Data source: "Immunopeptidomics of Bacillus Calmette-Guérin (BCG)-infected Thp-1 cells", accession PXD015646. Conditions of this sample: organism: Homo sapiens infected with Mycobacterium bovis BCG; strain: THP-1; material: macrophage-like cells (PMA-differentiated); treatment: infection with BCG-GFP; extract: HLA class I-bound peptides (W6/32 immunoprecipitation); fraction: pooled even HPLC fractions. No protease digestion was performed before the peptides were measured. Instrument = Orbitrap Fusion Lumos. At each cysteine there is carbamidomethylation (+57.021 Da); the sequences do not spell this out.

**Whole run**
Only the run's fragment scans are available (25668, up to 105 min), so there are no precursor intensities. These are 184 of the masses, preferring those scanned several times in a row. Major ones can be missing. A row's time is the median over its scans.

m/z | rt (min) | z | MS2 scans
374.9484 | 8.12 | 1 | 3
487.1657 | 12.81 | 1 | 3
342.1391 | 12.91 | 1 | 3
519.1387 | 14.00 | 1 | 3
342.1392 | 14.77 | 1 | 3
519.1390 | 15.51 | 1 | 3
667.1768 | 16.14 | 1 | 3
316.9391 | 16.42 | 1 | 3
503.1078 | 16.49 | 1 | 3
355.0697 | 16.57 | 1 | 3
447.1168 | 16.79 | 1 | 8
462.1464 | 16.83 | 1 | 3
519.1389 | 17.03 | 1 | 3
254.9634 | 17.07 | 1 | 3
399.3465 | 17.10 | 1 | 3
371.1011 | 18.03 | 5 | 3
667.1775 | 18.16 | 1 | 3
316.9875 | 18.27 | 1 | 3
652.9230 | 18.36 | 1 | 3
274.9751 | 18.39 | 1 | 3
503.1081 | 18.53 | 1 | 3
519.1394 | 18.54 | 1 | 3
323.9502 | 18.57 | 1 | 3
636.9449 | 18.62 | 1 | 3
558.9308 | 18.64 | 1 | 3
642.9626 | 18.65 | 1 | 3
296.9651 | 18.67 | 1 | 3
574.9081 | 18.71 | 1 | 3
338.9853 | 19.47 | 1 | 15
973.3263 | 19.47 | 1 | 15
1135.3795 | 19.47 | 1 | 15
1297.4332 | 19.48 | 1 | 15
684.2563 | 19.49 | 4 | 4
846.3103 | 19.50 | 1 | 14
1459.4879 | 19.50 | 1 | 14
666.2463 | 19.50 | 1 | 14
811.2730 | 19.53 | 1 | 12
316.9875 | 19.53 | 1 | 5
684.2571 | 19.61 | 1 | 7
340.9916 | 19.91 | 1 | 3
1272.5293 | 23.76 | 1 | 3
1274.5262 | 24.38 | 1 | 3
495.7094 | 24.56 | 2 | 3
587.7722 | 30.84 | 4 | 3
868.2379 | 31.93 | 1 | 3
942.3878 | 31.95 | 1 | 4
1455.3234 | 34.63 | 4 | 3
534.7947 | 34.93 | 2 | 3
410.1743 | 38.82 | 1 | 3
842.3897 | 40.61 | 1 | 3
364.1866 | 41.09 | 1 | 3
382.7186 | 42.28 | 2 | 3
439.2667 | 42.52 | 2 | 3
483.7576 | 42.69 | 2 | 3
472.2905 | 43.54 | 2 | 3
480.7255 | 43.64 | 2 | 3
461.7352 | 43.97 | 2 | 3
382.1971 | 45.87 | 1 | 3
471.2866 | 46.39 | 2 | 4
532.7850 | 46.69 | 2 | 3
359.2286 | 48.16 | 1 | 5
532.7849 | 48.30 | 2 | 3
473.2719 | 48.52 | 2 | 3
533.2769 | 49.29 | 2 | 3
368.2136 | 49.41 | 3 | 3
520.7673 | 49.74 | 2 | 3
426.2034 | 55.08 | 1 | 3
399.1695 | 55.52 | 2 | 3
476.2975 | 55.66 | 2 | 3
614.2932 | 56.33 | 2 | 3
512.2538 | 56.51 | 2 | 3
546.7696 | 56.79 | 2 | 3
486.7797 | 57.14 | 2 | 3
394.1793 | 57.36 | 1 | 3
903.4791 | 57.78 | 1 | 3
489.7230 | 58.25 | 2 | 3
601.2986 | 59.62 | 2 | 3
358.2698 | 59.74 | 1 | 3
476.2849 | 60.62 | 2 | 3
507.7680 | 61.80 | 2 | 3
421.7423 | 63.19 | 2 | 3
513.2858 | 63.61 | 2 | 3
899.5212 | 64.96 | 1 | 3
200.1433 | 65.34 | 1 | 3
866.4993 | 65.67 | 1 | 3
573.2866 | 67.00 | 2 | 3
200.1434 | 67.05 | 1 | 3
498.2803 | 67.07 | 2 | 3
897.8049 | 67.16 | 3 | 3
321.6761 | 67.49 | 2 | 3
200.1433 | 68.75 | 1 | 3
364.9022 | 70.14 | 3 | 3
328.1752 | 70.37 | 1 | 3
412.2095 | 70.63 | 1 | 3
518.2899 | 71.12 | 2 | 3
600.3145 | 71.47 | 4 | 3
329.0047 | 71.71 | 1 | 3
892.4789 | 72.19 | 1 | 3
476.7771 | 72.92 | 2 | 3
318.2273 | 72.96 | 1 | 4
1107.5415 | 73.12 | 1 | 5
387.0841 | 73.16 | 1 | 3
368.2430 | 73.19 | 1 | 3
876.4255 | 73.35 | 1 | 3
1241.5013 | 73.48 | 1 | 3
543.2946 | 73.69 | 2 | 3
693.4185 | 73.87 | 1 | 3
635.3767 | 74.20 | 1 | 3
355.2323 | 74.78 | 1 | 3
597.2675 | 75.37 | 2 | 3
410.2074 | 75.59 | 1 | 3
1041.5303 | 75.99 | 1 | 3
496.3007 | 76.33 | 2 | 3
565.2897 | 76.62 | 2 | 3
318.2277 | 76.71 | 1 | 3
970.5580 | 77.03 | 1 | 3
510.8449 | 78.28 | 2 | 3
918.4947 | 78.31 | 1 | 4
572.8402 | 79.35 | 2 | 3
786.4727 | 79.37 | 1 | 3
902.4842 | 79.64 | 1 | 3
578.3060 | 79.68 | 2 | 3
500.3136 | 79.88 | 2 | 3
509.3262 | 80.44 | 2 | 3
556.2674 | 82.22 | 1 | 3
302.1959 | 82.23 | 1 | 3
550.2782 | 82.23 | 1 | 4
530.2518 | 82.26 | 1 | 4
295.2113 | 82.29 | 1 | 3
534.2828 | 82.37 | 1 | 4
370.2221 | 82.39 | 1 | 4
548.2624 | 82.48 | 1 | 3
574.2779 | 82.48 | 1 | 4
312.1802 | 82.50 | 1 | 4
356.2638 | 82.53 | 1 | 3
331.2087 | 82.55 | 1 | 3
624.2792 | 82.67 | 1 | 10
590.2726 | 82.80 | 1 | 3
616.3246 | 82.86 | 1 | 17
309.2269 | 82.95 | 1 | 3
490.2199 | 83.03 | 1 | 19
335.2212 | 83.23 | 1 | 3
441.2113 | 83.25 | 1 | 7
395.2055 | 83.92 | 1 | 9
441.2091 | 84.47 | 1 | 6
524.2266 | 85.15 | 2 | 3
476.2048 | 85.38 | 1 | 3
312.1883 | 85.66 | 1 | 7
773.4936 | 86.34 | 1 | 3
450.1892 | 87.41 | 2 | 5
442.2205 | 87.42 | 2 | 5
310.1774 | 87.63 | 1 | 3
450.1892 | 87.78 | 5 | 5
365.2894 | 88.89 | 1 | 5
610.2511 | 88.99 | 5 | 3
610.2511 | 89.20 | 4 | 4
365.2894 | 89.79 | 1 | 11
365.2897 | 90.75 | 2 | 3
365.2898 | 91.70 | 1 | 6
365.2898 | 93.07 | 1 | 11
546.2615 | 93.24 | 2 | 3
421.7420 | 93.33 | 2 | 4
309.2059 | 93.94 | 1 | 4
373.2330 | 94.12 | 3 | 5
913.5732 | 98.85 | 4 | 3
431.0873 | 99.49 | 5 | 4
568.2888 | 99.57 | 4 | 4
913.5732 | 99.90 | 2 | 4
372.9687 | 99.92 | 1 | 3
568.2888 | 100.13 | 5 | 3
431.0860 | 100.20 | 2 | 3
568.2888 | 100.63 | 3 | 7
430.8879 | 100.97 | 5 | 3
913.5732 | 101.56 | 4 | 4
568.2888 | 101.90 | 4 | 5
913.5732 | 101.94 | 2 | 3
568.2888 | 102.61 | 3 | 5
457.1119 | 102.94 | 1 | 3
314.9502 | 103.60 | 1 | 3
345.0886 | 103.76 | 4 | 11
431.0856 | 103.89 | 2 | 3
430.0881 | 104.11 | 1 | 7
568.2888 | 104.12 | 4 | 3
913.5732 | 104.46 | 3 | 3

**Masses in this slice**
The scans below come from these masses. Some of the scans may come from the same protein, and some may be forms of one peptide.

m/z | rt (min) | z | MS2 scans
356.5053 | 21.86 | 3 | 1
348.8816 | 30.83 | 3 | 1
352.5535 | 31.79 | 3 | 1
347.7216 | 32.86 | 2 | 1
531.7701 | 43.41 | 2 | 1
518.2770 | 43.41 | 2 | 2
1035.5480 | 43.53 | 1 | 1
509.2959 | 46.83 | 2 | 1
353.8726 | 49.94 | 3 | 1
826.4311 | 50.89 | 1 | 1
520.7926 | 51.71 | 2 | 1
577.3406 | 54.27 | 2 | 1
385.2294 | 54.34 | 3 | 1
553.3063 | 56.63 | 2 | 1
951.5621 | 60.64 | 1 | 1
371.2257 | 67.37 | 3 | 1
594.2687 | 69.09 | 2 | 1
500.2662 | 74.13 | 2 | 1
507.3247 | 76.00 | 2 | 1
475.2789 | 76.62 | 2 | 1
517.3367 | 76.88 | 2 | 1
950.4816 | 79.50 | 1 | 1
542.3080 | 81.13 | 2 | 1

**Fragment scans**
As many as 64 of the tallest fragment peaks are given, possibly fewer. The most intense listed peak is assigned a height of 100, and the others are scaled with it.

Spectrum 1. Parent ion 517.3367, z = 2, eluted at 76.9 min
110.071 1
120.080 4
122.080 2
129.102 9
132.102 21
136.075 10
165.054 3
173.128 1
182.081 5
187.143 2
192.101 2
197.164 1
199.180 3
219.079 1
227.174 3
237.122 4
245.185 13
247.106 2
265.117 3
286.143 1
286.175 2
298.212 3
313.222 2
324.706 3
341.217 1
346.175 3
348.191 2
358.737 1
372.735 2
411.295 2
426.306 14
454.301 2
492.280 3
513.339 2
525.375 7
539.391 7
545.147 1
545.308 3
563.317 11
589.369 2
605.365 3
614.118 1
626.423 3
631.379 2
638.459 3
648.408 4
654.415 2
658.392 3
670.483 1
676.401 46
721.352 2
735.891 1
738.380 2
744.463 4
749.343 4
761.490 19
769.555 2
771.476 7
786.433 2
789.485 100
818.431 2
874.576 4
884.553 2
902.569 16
Interpretation: YTVKAILIL
Assignment confidence: 99%
Fragment assignments:
y1	132.10
Y immonium	136.08
y2-H2O	227.17
a2	237.12
y2	245.19
b2-H2O	247.11
b2	265.12
AIL internal	298.21
KAI internal	313.22
b3-H2O	346.18
AILI internal	411.30
KAIL internal	426.31
b4	492.28
b5-H2O	545.31
b5	563.32
a6	648.41
b6-H2O	658.39
y6	670.48
b6	676.40
a7	761.49
y7	769.56
b7-H2O	771.48
b7	789.49
a8	874.58
b8-H2O	884.55
b8	902.57

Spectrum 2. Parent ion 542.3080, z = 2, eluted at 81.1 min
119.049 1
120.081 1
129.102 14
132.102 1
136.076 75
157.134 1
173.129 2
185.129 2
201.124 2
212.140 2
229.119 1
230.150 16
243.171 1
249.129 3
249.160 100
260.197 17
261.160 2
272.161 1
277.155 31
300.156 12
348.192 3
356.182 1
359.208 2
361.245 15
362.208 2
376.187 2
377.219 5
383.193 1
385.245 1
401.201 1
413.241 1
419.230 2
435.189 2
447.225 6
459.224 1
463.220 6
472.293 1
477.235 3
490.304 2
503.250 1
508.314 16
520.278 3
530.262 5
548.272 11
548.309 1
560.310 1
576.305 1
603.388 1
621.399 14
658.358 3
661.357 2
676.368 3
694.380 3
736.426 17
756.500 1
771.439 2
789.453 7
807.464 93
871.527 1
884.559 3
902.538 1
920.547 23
Interpretation: YLADIFTKL
Assignment confidence: 99%
Fragment assignments:
F immonium	120.08
y1	132.10
Y immonium	136.08
LA-CO internal	157.13
LA internal	185.13
DI-CO internal	201.12
TK-H2O internal	212.14
DI internal	229.12
TK internal	230.15
y2-NH3	243.17
a2	249.16
y2	260.20
IF internal	261.16
b2	277.16
LAD internal	300.16
b3	348.19
FTK-H2O internal	359.21
y3	361.25
IFT internal	362.21
DIF internal	376.19
FTK internal	377.22
LADI internal	413.24
ADIF internal	447.23
b4	463.22
DIFT internal	477.24
y4-H2O	490.30
y4	508.31
a5	548.31
b5	576.31
y5-H2O	603.39
y5	621.40
y6	736.43
y7-H2O	789.45
y7	807.46
y8-H2O	902.54
y8	920.55

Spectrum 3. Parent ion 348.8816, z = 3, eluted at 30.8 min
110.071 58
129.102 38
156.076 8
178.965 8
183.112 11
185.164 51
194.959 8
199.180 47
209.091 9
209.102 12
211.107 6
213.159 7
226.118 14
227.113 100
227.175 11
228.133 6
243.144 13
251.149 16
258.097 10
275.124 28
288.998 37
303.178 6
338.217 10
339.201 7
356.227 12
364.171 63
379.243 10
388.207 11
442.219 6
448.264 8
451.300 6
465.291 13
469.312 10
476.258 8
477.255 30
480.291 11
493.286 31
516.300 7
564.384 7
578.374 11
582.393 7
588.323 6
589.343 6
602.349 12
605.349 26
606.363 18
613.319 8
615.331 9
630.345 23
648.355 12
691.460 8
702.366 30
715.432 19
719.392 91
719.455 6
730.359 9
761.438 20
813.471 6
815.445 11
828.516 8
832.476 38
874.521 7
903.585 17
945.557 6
Interpretation: VLLNKLHHA
Assignment confidence: 99%
Fragment assignments:
H immonium	110.07
a2	185.16
LL-CO internal	199.18
y2-H2O	209.10
b2	213.16
y2	227.11
LL internal	227.18
LN internal	228.13
NK internal	243.14
LH internal	251.15
HH internal	275.12
y5²⁺	303.18
LNK internal	356.23
y3	364.17
KLH internal	379.24
LHH internal	388.21
LLNK internal	469.31
y4	477.26
NKLH internal	493.29
KLHH internal	516.30
y5-NH3	588.32
y5	605.35
y6-NH3	702.37
y6	719.39
y7-NH3	815.45
y7	832.48
y8	945.56

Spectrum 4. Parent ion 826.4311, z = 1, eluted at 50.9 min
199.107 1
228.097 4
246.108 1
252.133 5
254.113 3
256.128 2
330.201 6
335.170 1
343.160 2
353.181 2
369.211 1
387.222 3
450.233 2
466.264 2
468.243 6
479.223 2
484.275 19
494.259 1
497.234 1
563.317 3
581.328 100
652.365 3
Interpretation: SSAPPGPTL
Assignment confidence: 50%
Other contenders: SASPPGPTL (45%)
Fragment assignments (best match):
PT internal	199.11
b3	246.11
PPG internal	252.13
SAP internal	256.13
y3	330.20
b4	343.16
SAPP internal	353.18
y4-H2O	369.21
y4	387.22
PPGPT internal	450.23
y5-H2O	466.26
b6-H2O	479.22
y5	484.28
b6	497.23
y6-H2O	563.32
y6	581.33
y7	652.37

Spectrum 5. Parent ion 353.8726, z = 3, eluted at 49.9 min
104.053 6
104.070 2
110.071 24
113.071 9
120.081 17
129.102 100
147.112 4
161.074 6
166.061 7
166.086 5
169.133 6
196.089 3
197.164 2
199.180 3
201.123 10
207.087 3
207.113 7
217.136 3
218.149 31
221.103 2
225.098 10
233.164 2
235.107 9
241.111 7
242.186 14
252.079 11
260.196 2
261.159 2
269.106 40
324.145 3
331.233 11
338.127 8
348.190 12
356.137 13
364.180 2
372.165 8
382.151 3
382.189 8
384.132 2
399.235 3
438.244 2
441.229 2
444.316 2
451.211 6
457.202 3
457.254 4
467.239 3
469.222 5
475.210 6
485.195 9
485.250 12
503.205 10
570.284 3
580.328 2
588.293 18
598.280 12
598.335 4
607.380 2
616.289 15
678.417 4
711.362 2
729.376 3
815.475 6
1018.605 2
Interpretation: LMHSFILKA
Assignment confidence: 99%
Fragment assignments:
M immonium	104.05
H immonium	110.07
F immonium	120.08
y2-NH3	201.12
a2	217.14
y2	218.15
y3	331.23
MHS-H2O internal	338.13
SFI internal	348.19
MHS internal	356.14
b3-H2O	364.18
HSF internal	372.17
b3	382.19
y7-H2O²⁺	399.24
a4	441.23
y4	444.32
b4-H2O	451.21
b4	469.22
HSFI internal	485.25
MHSF internal	503.21
a5	588.29
b5-H2O	598.28
b5	616.29
y6	678.42
b6-H2O	711.36
b6	729.38
y7	815.48

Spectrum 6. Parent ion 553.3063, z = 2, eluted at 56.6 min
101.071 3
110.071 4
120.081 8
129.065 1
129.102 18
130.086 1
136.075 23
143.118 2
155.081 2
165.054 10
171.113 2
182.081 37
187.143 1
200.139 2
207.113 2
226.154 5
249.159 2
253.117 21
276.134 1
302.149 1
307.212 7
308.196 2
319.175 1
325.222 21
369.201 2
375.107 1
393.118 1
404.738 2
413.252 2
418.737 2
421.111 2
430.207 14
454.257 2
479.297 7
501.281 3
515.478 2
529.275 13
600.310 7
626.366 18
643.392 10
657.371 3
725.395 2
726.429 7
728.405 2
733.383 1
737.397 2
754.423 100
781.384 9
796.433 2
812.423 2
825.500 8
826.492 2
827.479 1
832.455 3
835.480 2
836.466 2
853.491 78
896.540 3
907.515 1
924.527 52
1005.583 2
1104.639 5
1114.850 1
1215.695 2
Interpretation: KPVPGFQVAY
Assignment confidence: 99%
Fragment assignments:
Q immonium	101.07
F immonium	120.08
Y immonium	136.08
VA-CO internal	143.12
PG internal	155.08
VA internal	171.11
y1	182.08
b2	226.15
y2	253.12
FQ internal	276.13
PGF internal	302.15
b3-H2O	307.21
b3-NH3	308.20
b3	325.22
b7-NH3²⁺	369.20
b8-NH3²⁺	418.74
PGFQ internal	430.21
b9-NH3²⁺	454.26
b5	479.30
PGFQV internal	529.28
PGFQVA internal	600.31
b6	626.37
a7	726.43
b7-NH3	737.40
b7	754.42
y7	781.38
a8	825.50
b8-H2O	835.48
b8-NH3	836.47
b8	853.49
b9	924.53

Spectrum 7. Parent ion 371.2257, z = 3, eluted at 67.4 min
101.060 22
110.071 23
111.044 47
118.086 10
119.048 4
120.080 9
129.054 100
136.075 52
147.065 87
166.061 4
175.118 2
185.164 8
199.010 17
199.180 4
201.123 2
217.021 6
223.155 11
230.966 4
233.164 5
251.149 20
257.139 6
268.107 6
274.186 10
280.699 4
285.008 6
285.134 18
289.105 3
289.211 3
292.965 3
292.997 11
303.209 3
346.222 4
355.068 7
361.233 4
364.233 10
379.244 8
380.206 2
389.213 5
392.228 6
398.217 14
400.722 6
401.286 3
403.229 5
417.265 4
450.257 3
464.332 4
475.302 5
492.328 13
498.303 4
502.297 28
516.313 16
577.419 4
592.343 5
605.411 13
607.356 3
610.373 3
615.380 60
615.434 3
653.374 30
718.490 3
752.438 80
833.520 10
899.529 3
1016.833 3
Interpretation: VLFHLLDRV
Assignment confidence: 99%
Fragment assignments:
H immonium	110.07
y1	118.09
F immonium	120.08
a2	185.16
y2	274.19
HLL internal	364.23
y3	389.21
LFH internal	398.22
y7²⁺	450.26
LLDR internal	498.30
y4	502.30
b5	610.37
y5	615.38
y6	752.44
Likely also present: KLHLILDYV (3+), giving b3 379.24, b4 492.33, b5 605.41, b6 718.49, b7 833.52

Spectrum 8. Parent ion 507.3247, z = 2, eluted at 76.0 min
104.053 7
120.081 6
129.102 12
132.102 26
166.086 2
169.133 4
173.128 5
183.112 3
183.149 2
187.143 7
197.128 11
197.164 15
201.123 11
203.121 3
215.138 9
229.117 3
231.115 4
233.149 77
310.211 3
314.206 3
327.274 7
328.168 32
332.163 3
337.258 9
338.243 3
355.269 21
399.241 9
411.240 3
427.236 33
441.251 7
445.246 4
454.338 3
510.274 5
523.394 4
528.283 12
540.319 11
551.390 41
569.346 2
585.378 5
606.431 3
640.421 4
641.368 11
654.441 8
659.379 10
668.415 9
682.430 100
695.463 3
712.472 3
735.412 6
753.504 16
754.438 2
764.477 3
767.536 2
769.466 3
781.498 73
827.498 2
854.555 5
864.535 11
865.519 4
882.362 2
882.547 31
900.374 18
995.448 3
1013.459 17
Interpretation: KILPVMVTL
Assignment confidence: 99%
Fragment assignments:
M immonium	104.05
y1	132.10
PV-CO internal	169.13
VT-CO internal	173.13
VT-H2O internal	183.11
PV internal	197.13
VT internal	201.12
VM-CO internal	203.12
y2-H2O	215.14
VM internal	231.12
y2	233.15
LPV internal	310.21
y3-H2O	314.21
a3	327.27
PVM internal	328.17
MVT internal	332.16
b3-H2O	337.26
b3-NH3	338.24
b3	355.27
PVMV internal	427.24
LPVM internal	441.25
y4-H2O	445.25
a5	523.39
PVMVT internal	528.28
b5	551.39
y6-H2O	641.37
y6	659.38
b6	682.43
a7	753.50
b7-NH3	764.48
b7	781.50
a8	854.56
b8-H2O	864.54
b8-NH3	865.52
b8	882.55

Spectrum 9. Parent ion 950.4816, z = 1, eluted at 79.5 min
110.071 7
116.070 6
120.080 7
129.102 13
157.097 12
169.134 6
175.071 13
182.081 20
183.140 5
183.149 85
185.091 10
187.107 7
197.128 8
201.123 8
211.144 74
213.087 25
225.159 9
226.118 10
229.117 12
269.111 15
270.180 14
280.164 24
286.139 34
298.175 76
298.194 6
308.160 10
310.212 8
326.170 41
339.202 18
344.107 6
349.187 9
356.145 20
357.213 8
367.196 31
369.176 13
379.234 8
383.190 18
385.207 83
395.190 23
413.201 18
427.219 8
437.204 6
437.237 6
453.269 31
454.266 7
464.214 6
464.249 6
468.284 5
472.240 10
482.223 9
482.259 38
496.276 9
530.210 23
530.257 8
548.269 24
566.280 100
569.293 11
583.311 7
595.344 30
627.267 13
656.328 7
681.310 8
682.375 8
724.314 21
Interpretation: VGIDPLSSY
Assignment confidence: 99%
Fragment assignments:
a2	129.10
b2	157.10
y1	182.08
y2	269.11
b3	270.18
PLS-H2O internal	280.16
GID internal	286.14
PLS internal	298.18
IDP internal	326.17
y3	356.15
a4	357.21
b4-H2O	367.20
GIDP internal	383.19
b4	385.21
DPLS internal	413.20
a5	454.27
b5-H2O	464.25
b5	482.26
y5-H2O	548.27
y5	566.28
b6	595.34
y6	681.31
b7	682.38

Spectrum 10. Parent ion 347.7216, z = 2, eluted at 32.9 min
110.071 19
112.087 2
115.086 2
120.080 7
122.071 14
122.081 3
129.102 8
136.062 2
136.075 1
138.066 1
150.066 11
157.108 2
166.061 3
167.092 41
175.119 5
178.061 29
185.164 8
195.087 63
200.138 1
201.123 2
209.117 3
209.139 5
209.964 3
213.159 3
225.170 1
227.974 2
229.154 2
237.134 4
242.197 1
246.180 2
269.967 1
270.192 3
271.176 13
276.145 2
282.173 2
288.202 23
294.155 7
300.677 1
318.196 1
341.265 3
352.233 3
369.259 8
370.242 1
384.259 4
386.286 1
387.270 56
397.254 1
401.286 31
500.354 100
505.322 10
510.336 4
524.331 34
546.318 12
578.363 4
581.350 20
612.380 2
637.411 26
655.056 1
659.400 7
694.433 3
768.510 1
Interpretation: unknown

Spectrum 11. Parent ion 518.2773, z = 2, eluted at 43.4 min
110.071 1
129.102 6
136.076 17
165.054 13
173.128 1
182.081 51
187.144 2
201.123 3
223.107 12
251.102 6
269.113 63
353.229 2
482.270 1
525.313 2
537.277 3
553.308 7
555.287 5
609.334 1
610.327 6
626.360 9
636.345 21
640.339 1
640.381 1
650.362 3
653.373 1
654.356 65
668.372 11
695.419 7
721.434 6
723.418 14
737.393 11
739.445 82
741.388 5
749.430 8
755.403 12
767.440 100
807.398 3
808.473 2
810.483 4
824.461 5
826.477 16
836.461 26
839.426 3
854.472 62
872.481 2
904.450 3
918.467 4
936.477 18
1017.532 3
Interpretation: VPREATISY
Assignment confidence: 99%
Fragment assignments:
Y immonium	136.08
IS-CO internal	173.13
y1	182.08
IS internal	201.12
y2-H2O	251.10
y2	269.11
b3	353.23
b4	482.27
a5	525.31
b5	553.31
PREAT internal	555.29
a6	626.36
b6-H2O	636.35
b6	654.36
PREATI internal	668.37
a7	739.45
b7-H2O	749.43
b7	767.44
a8	826.48
b8-H2O	836.46
y7	839.43
b8	854.47
y8-H2O	918.47
y8	936.48

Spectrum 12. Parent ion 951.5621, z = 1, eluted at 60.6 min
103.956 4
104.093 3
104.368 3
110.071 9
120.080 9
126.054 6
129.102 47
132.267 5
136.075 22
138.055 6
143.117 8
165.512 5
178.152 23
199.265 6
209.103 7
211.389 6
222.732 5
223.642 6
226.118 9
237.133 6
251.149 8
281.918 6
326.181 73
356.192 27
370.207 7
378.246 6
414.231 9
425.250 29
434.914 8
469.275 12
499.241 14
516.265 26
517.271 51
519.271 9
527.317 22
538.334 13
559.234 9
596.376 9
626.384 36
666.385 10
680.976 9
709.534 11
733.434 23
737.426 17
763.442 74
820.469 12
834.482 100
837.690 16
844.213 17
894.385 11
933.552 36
Interpretation: TIAQLVHAV
Assignment confidence: 99%
Fragment assignments:
H immonium	110.07
HA internal	209.10
VH internal	237.13
y3	326.18
b4	414.23
y4	425.25
b5	527.32
y5	538.33
b6	626.38
y6	666.39
y7	737.43
b7	763.44
b8	834.48
precursor-H2O	933.55

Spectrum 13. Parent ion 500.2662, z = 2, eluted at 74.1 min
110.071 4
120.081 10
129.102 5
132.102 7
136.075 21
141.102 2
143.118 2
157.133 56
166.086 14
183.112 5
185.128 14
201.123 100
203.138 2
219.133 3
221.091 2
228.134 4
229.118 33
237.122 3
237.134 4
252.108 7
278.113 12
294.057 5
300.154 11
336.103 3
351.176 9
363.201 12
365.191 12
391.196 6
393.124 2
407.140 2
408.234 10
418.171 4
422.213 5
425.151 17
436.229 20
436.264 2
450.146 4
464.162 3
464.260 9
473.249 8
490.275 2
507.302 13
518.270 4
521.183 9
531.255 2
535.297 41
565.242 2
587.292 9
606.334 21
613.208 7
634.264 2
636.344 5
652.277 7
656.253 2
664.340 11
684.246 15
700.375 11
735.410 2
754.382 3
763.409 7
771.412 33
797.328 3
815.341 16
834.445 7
Interpretation: DLALNHVAF
Assignment confidence: 99%
Fragment assignments:
H immonium	110.07
F immonium	120.08
y1	166.09
a2	201.12
b2	229.12
y2	237.12
b3	300.15
NHV internal	351.18
LNH internal	365.19
NHVA internal	422.21
ALNH internal	436.23
LNHV internal	464.26
y4	473.25
y5	587.29
a6	636.34
b6	664.34
y6	700.38
a7	735.41
y7-NH3	754.38
b7	763.41
y7	771.41
b8	834.45

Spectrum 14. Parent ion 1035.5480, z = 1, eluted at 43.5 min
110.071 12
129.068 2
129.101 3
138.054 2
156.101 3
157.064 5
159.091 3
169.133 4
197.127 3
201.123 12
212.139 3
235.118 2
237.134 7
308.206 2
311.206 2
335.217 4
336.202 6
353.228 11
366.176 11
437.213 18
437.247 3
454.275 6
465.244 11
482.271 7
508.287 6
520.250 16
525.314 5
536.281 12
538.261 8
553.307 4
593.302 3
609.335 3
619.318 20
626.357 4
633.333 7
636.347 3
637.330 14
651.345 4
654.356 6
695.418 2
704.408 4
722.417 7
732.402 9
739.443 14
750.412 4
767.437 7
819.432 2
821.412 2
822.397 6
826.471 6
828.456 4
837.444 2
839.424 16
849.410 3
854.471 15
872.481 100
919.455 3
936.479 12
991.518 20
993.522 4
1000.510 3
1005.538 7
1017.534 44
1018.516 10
Same neutral mass as scan 11, at another charge and at about the same time. Recurring here: scan 11's b3, b4, b5, b6, b7, b8, y7 and y8.
Interpretation: VPREATISY
Assignment confidence: 99%
Fragment assignments:
a2	169.13
b2	197.13
b3	353.23
a4	454.28
b4-NH3	465.24
b4	482.27
a5	525.31
b5-NH3	536.28
b5	553.31
a6	626.36
b6-H2O	636.35
b6-NH3	637.33
b6	654.36
a7	739.44
b7-NH3	750.41
b7	767.44
y7-H2O	821.41
y7-NH3	822.40
a8	826.47
b8-NH3	837.44
y7	839.42
b8	854.47
y8-NH3	919.46
y8	936.48
precursor-H2O	1017.53
precursor-NH3	1018.52

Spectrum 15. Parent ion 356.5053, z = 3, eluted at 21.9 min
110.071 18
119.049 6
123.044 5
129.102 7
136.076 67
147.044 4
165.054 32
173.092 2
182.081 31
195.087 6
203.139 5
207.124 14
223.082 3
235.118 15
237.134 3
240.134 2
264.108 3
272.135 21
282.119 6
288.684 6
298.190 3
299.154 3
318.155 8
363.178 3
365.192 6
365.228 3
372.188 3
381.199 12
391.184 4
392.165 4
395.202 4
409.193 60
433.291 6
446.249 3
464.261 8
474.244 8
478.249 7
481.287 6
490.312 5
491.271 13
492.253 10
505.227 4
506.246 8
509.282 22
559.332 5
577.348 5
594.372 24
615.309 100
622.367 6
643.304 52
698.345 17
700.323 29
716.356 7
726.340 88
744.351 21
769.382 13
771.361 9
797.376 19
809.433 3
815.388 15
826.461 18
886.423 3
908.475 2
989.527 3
Interpretation: RDHPHTAAY
Assignment confidence: 99%
Fragment assignments:
H immonium	110.07
Y immonium	136.08
TA internal	173.09
y1	182.08
HP-CO internal	207.12
HP internal	235.12
b2	272.14
a3	381.20
b3-H2O	391.18
b3-NH3	392.17
b3	409.19
a4	478.25
b4	506.25
a5	615.31
b5	643.30
a6	716.36
b6-H2O	726.34
b6	744.35
b7-H2O	797.38
b7	815.39
b8	886.42

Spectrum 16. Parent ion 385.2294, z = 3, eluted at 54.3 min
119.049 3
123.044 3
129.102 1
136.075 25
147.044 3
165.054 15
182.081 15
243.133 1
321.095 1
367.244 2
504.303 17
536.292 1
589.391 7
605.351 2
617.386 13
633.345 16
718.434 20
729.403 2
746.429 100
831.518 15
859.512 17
Interpretation: LPRHLEIIY
Assignment confidence: 99%
Fragment assignments:
Y immonium	136.08
y1	182.08
LE internal	243.13
b3	367.24
b4	504.30
RHLE internal	536.29
a5	589.39
b5	617.39
PRHLE internal	633.35
a6	718.43
b6-NH3	729.40
b6	746.43
a7	831.52
b7	859.51

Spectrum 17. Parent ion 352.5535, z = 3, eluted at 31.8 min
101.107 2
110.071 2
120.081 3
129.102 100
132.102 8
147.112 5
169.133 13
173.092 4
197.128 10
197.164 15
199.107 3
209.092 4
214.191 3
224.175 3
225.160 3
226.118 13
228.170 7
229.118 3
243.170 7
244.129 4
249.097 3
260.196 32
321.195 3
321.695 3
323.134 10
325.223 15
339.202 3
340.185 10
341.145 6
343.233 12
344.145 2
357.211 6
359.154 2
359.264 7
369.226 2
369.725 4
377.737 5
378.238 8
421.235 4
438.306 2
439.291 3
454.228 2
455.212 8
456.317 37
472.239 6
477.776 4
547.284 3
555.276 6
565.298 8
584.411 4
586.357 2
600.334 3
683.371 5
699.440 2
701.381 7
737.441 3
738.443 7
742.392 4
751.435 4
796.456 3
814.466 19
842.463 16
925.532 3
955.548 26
Interpretation: KIDDKPVKI
Assignment confidence: 99%
Fragment assignments:
a1	101.11
y1	132.10
a2	214.19
b2-H2O	224.18
b2-NH3	225.16
y2-NH3	243.17
y2	260.20
KPV internal	325.22
b3-H2O	339.20
b3-NH3	340.19
IDD internal	344.15
b3	357.21
DDK internal	359.15
y3	359.26
y4-H2O	438.31
y4-NH3	439.29
b4-H2O	454.23
b4-NH3	455.21
y4	456.32
b4	472.24
y5	584.41
b5	600.33
y6	699.44
b7	796.46
y7	814.47

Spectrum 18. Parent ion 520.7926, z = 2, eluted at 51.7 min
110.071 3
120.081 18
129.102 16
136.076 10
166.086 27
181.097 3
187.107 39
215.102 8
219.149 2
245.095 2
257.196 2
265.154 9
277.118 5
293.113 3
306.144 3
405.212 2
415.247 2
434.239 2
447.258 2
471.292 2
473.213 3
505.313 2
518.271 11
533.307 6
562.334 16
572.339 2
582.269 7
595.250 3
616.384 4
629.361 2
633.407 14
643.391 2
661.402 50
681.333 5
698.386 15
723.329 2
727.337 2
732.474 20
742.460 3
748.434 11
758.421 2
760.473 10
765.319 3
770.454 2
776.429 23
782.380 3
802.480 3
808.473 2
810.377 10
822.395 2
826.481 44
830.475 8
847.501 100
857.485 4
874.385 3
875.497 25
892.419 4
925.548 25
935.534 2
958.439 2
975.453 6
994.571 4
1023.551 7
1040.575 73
Interpretation: DVKKTGFVF
Assignment confidence: 99%
Fragment assignments:
F immonium	120.08
y1	166.09
a2	187.11
b2	215.10
y2	265.15
TGF internal	306.14
TGFV internal	405.21
KTGF internal	434.24
b4	471.29
b5	572.34
b6	629.36
y6	698.39
a7	748.43
b7-H2O	758.42
b7	776.43
y7-H2O	808.47
y7	826.48
a8	847.50
b8-H2O	857.49
b8	875.50
y8	925.55
precursor	1040.58

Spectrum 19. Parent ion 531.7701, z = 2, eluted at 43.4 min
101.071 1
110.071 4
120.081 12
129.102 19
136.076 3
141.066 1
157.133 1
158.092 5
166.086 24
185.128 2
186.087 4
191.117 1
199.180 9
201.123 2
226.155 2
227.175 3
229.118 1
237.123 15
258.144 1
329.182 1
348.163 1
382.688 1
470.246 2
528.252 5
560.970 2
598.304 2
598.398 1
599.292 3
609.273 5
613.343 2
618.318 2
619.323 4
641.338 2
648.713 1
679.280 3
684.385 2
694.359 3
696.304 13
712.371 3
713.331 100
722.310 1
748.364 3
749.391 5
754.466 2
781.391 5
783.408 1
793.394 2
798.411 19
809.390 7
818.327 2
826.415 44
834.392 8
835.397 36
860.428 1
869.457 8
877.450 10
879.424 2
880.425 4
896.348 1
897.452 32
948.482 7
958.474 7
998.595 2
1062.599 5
Interpretation: NAQRQDIAF
Assignment confidence: 99%
Fragment assignments:
Q immonium	101.07
F immonium	120.08
IA-CO internal	157.13
a2	158.09
y1	166.09
IA internal	185.13
b2	186.09
DI-CO internal	201.12
DI internal	229.12
y2	237.12
b6-H2O²⁺	348.16
b4	470.25
QRQD internal	528.25
b5	598.30
b6-NH3	696.30
b6	713.33
y6	749.39
b7-NH3	809.39
b7	826.42
y7-NH3	860.43
a8	869.46
y7	877.45
b8-NH3	880.43
b8	897.45
y8	948.48

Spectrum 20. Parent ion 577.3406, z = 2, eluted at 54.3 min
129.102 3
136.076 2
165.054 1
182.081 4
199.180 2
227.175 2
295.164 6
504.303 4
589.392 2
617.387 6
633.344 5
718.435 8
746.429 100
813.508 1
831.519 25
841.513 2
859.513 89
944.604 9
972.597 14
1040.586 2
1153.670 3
The same neutral mass as scan 16, in a different charge state and at about the same time. Shared peaks include scan 16's b4, b5, b6, b7 and y1.
Interpretation: LPRHLEIIY
Assignment confidence: 99%
Fragment assignments:
Y immonium	136.08
y1	182.08
II-CO internal	199.18
II internal	227.18
y2	295.16
b4	504.30
a5	589.39
b5	617.39
PRHLE internal	633.34
a6	718.44
b6	746.43
a7	831.52
b7	859.51
a8	944.60
b8	972.60
y8	1040.59
precursor	1153.67

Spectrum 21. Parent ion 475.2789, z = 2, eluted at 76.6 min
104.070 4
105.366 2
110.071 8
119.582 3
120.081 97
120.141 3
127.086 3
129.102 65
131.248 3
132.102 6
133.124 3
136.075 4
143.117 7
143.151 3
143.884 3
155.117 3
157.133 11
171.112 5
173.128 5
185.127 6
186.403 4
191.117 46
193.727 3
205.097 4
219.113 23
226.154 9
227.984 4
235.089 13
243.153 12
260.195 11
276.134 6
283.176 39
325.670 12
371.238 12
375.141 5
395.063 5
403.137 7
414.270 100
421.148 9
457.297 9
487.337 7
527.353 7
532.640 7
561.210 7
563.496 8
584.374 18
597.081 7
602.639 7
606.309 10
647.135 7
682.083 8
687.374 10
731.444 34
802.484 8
Interpretation: FAFGLPGKL
Assignment confidence: 99%
Fragment assignments:
F immonium	120.08
y1	132.10
GL-CO internal	143.12
GL internal	171.11
a2	191.12
FG internal	205.10
b2	219.11
y2	260.20
AFG internal	276.13
PGK internal	283.18
y4	414.27
y5	527.35
y6	584.37
y7	731.44
y8	802.48

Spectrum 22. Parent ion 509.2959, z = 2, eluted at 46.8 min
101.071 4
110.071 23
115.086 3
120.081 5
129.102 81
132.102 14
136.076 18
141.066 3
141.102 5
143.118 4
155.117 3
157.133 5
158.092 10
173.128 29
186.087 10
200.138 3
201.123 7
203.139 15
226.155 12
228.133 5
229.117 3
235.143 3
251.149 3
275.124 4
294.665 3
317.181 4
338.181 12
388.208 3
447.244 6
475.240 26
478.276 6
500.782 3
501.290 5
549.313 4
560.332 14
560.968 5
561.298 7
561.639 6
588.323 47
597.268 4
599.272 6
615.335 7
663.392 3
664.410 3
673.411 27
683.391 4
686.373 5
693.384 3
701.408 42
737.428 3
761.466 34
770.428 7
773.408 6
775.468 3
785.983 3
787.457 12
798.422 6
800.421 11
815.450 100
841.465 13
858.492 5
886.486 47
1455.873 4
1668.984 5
Interpretation: SLHHLINAL
Assignment confidence: 99%
Fragment assignments:
H immonium	110.07
y1	132.10
NA-CO internal	158.09
a2	173.13
NA internal	186.09
IN-CO internal	200.14
b2	201.12
y2	203.14
IN internal	228.13
b4-H2O²⁺	229.12
LH internal	251.15
HH internal	275.12
b5²⁺	294.67
y3	317.18
b3	338.18
LHH internal	388.21
a4	447.24
b4	475.24
HLIN internal	478.28
precursor-NH3²⁺	500.78
LHHL internal	501.29
a5	560.33
b5	588.32
a6	673.41
b6-H2O	683.39
b6	701.41
a7	787.46
b7-NH3	798.42
b7	815.45
a8	858.49
b8	886.49

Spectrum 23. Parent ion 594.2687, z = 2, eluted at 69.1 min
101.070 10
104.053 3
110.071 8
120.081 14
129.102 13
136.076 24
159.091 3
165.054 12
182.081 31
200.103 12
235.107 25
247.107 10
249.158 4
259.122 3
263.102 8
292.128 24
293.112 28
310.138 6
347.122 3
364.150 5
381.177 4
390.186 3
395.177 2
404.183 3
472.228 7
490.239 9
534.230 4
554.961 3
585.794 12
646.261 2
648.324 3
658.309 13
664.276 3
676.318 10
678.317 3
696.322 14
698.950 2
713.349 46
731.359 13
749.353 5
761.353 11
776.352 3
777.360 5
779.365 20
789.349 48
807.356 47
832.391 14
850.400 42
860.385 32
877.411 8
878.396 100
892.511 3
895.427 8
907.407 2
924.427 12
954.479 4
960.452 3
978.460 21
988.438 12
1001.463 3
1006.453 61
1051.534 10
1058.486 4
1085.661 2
Interpretation: EGFRWMAQY
Assignment confidence: 99%
Fragment assignments:
Q immonium	101.07
M immonium	104.05
F immonium	120.08
Y immonium	136.08
W immonium	159.09
y1	182.08
AQ internal	200.10
y2-H2O	292.13
y2-NH3	293.11
y2	310.14
y3-NH3	364.15
y3	381.18
b6-H2O²⁺	395.18
b6²⁺	404.18
b4-H2O	472.23
b4	490.24
a5	648.32
b5-H2O	658.31
b5	676.32
a6	779.37
b6-H2O	789.35
b6	807.36
a7	850.40
b7-H2O	860.39
b7	878.40
a8	978.46
b8-H2O	988.44
y7	1001.46
b8	1006.45
y8	1058.49

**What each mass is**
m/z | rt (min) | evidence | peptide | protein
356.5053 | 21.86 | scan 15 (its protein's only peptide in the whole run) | RDHPHTAAY | PTRHD1 (rests on one peptide)
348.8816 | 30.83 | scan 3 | VLLNKLHHA | ITPR1
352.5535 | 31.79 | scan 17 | KIDDKPVKI | SPCS2
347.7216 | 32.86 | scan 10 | not assigned | -
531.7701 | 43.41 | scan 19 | NAQRQDIAF | ANXA2
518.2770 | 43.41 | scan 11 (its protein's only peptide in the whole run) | VPREATISY | PIK3CB (rests on one peptide)
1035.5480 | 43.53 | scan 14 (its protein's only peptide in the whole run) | VPREATISY | PIK3CB (rests on one peptide)
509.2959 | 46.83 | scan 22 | SLHHLINAL | MON2
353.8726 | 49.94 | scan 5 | LMHSFILKA | DYNLRB1
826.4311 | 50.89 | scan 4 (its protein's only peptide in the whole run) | SSAPPGPTL (only a guess) | MINDY1, if the peptide is right (rests on one peptide)
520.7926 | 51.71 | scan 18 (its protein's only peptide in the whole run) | DVKKTGFVF | RTN3 (rests on one peptide)
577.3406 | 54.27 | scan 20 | LPRHLEIIY | PYGL (or a close relative)
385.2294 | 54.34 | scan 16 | LPRHLEIIY | PYGL (or a close relative)
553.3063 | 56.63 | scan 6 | KPVPGFQVAY | RRP7A
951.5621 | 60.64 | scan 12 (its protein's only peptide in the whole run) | TIAQLVHAV | RRP1B (rests on one peptide)
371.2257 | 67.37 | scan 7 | VLFHLLDRV | MON2
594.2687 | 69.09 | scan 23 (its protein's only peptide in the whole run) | EGFRWMAQY | SAR1B (rests on one peptide)
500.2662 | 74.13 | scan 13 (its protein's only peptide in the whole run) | DLALNHVAF | SRP68 (rests on one peptide)
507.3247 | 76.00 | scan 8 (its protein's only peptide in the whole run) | KILPVMVTL | SLC15A3 (rests on one peptide)
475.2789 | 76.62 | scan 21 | FAFGLPGKL | SLC38A6
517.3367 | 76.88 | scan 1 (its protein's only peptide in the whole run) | YTVKAILIL | COPZ1 (rests on one peptide)
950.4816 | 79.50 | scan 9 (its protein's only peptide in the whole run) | VGIDPLSSY | TBC1D5 (rests on one peptide)
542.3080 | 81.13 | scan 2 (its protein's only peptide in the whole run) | YLADIFTKL | ZBED5 (rests on one peptide)

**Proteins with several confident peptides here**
- Scans 7 and 22: 2 peptides of Protein MON2 homolog (MON2, Q7Z3U7, Homo sapiens). These scans cover residues 764-772 and 1071-1079 of its 1717 residues.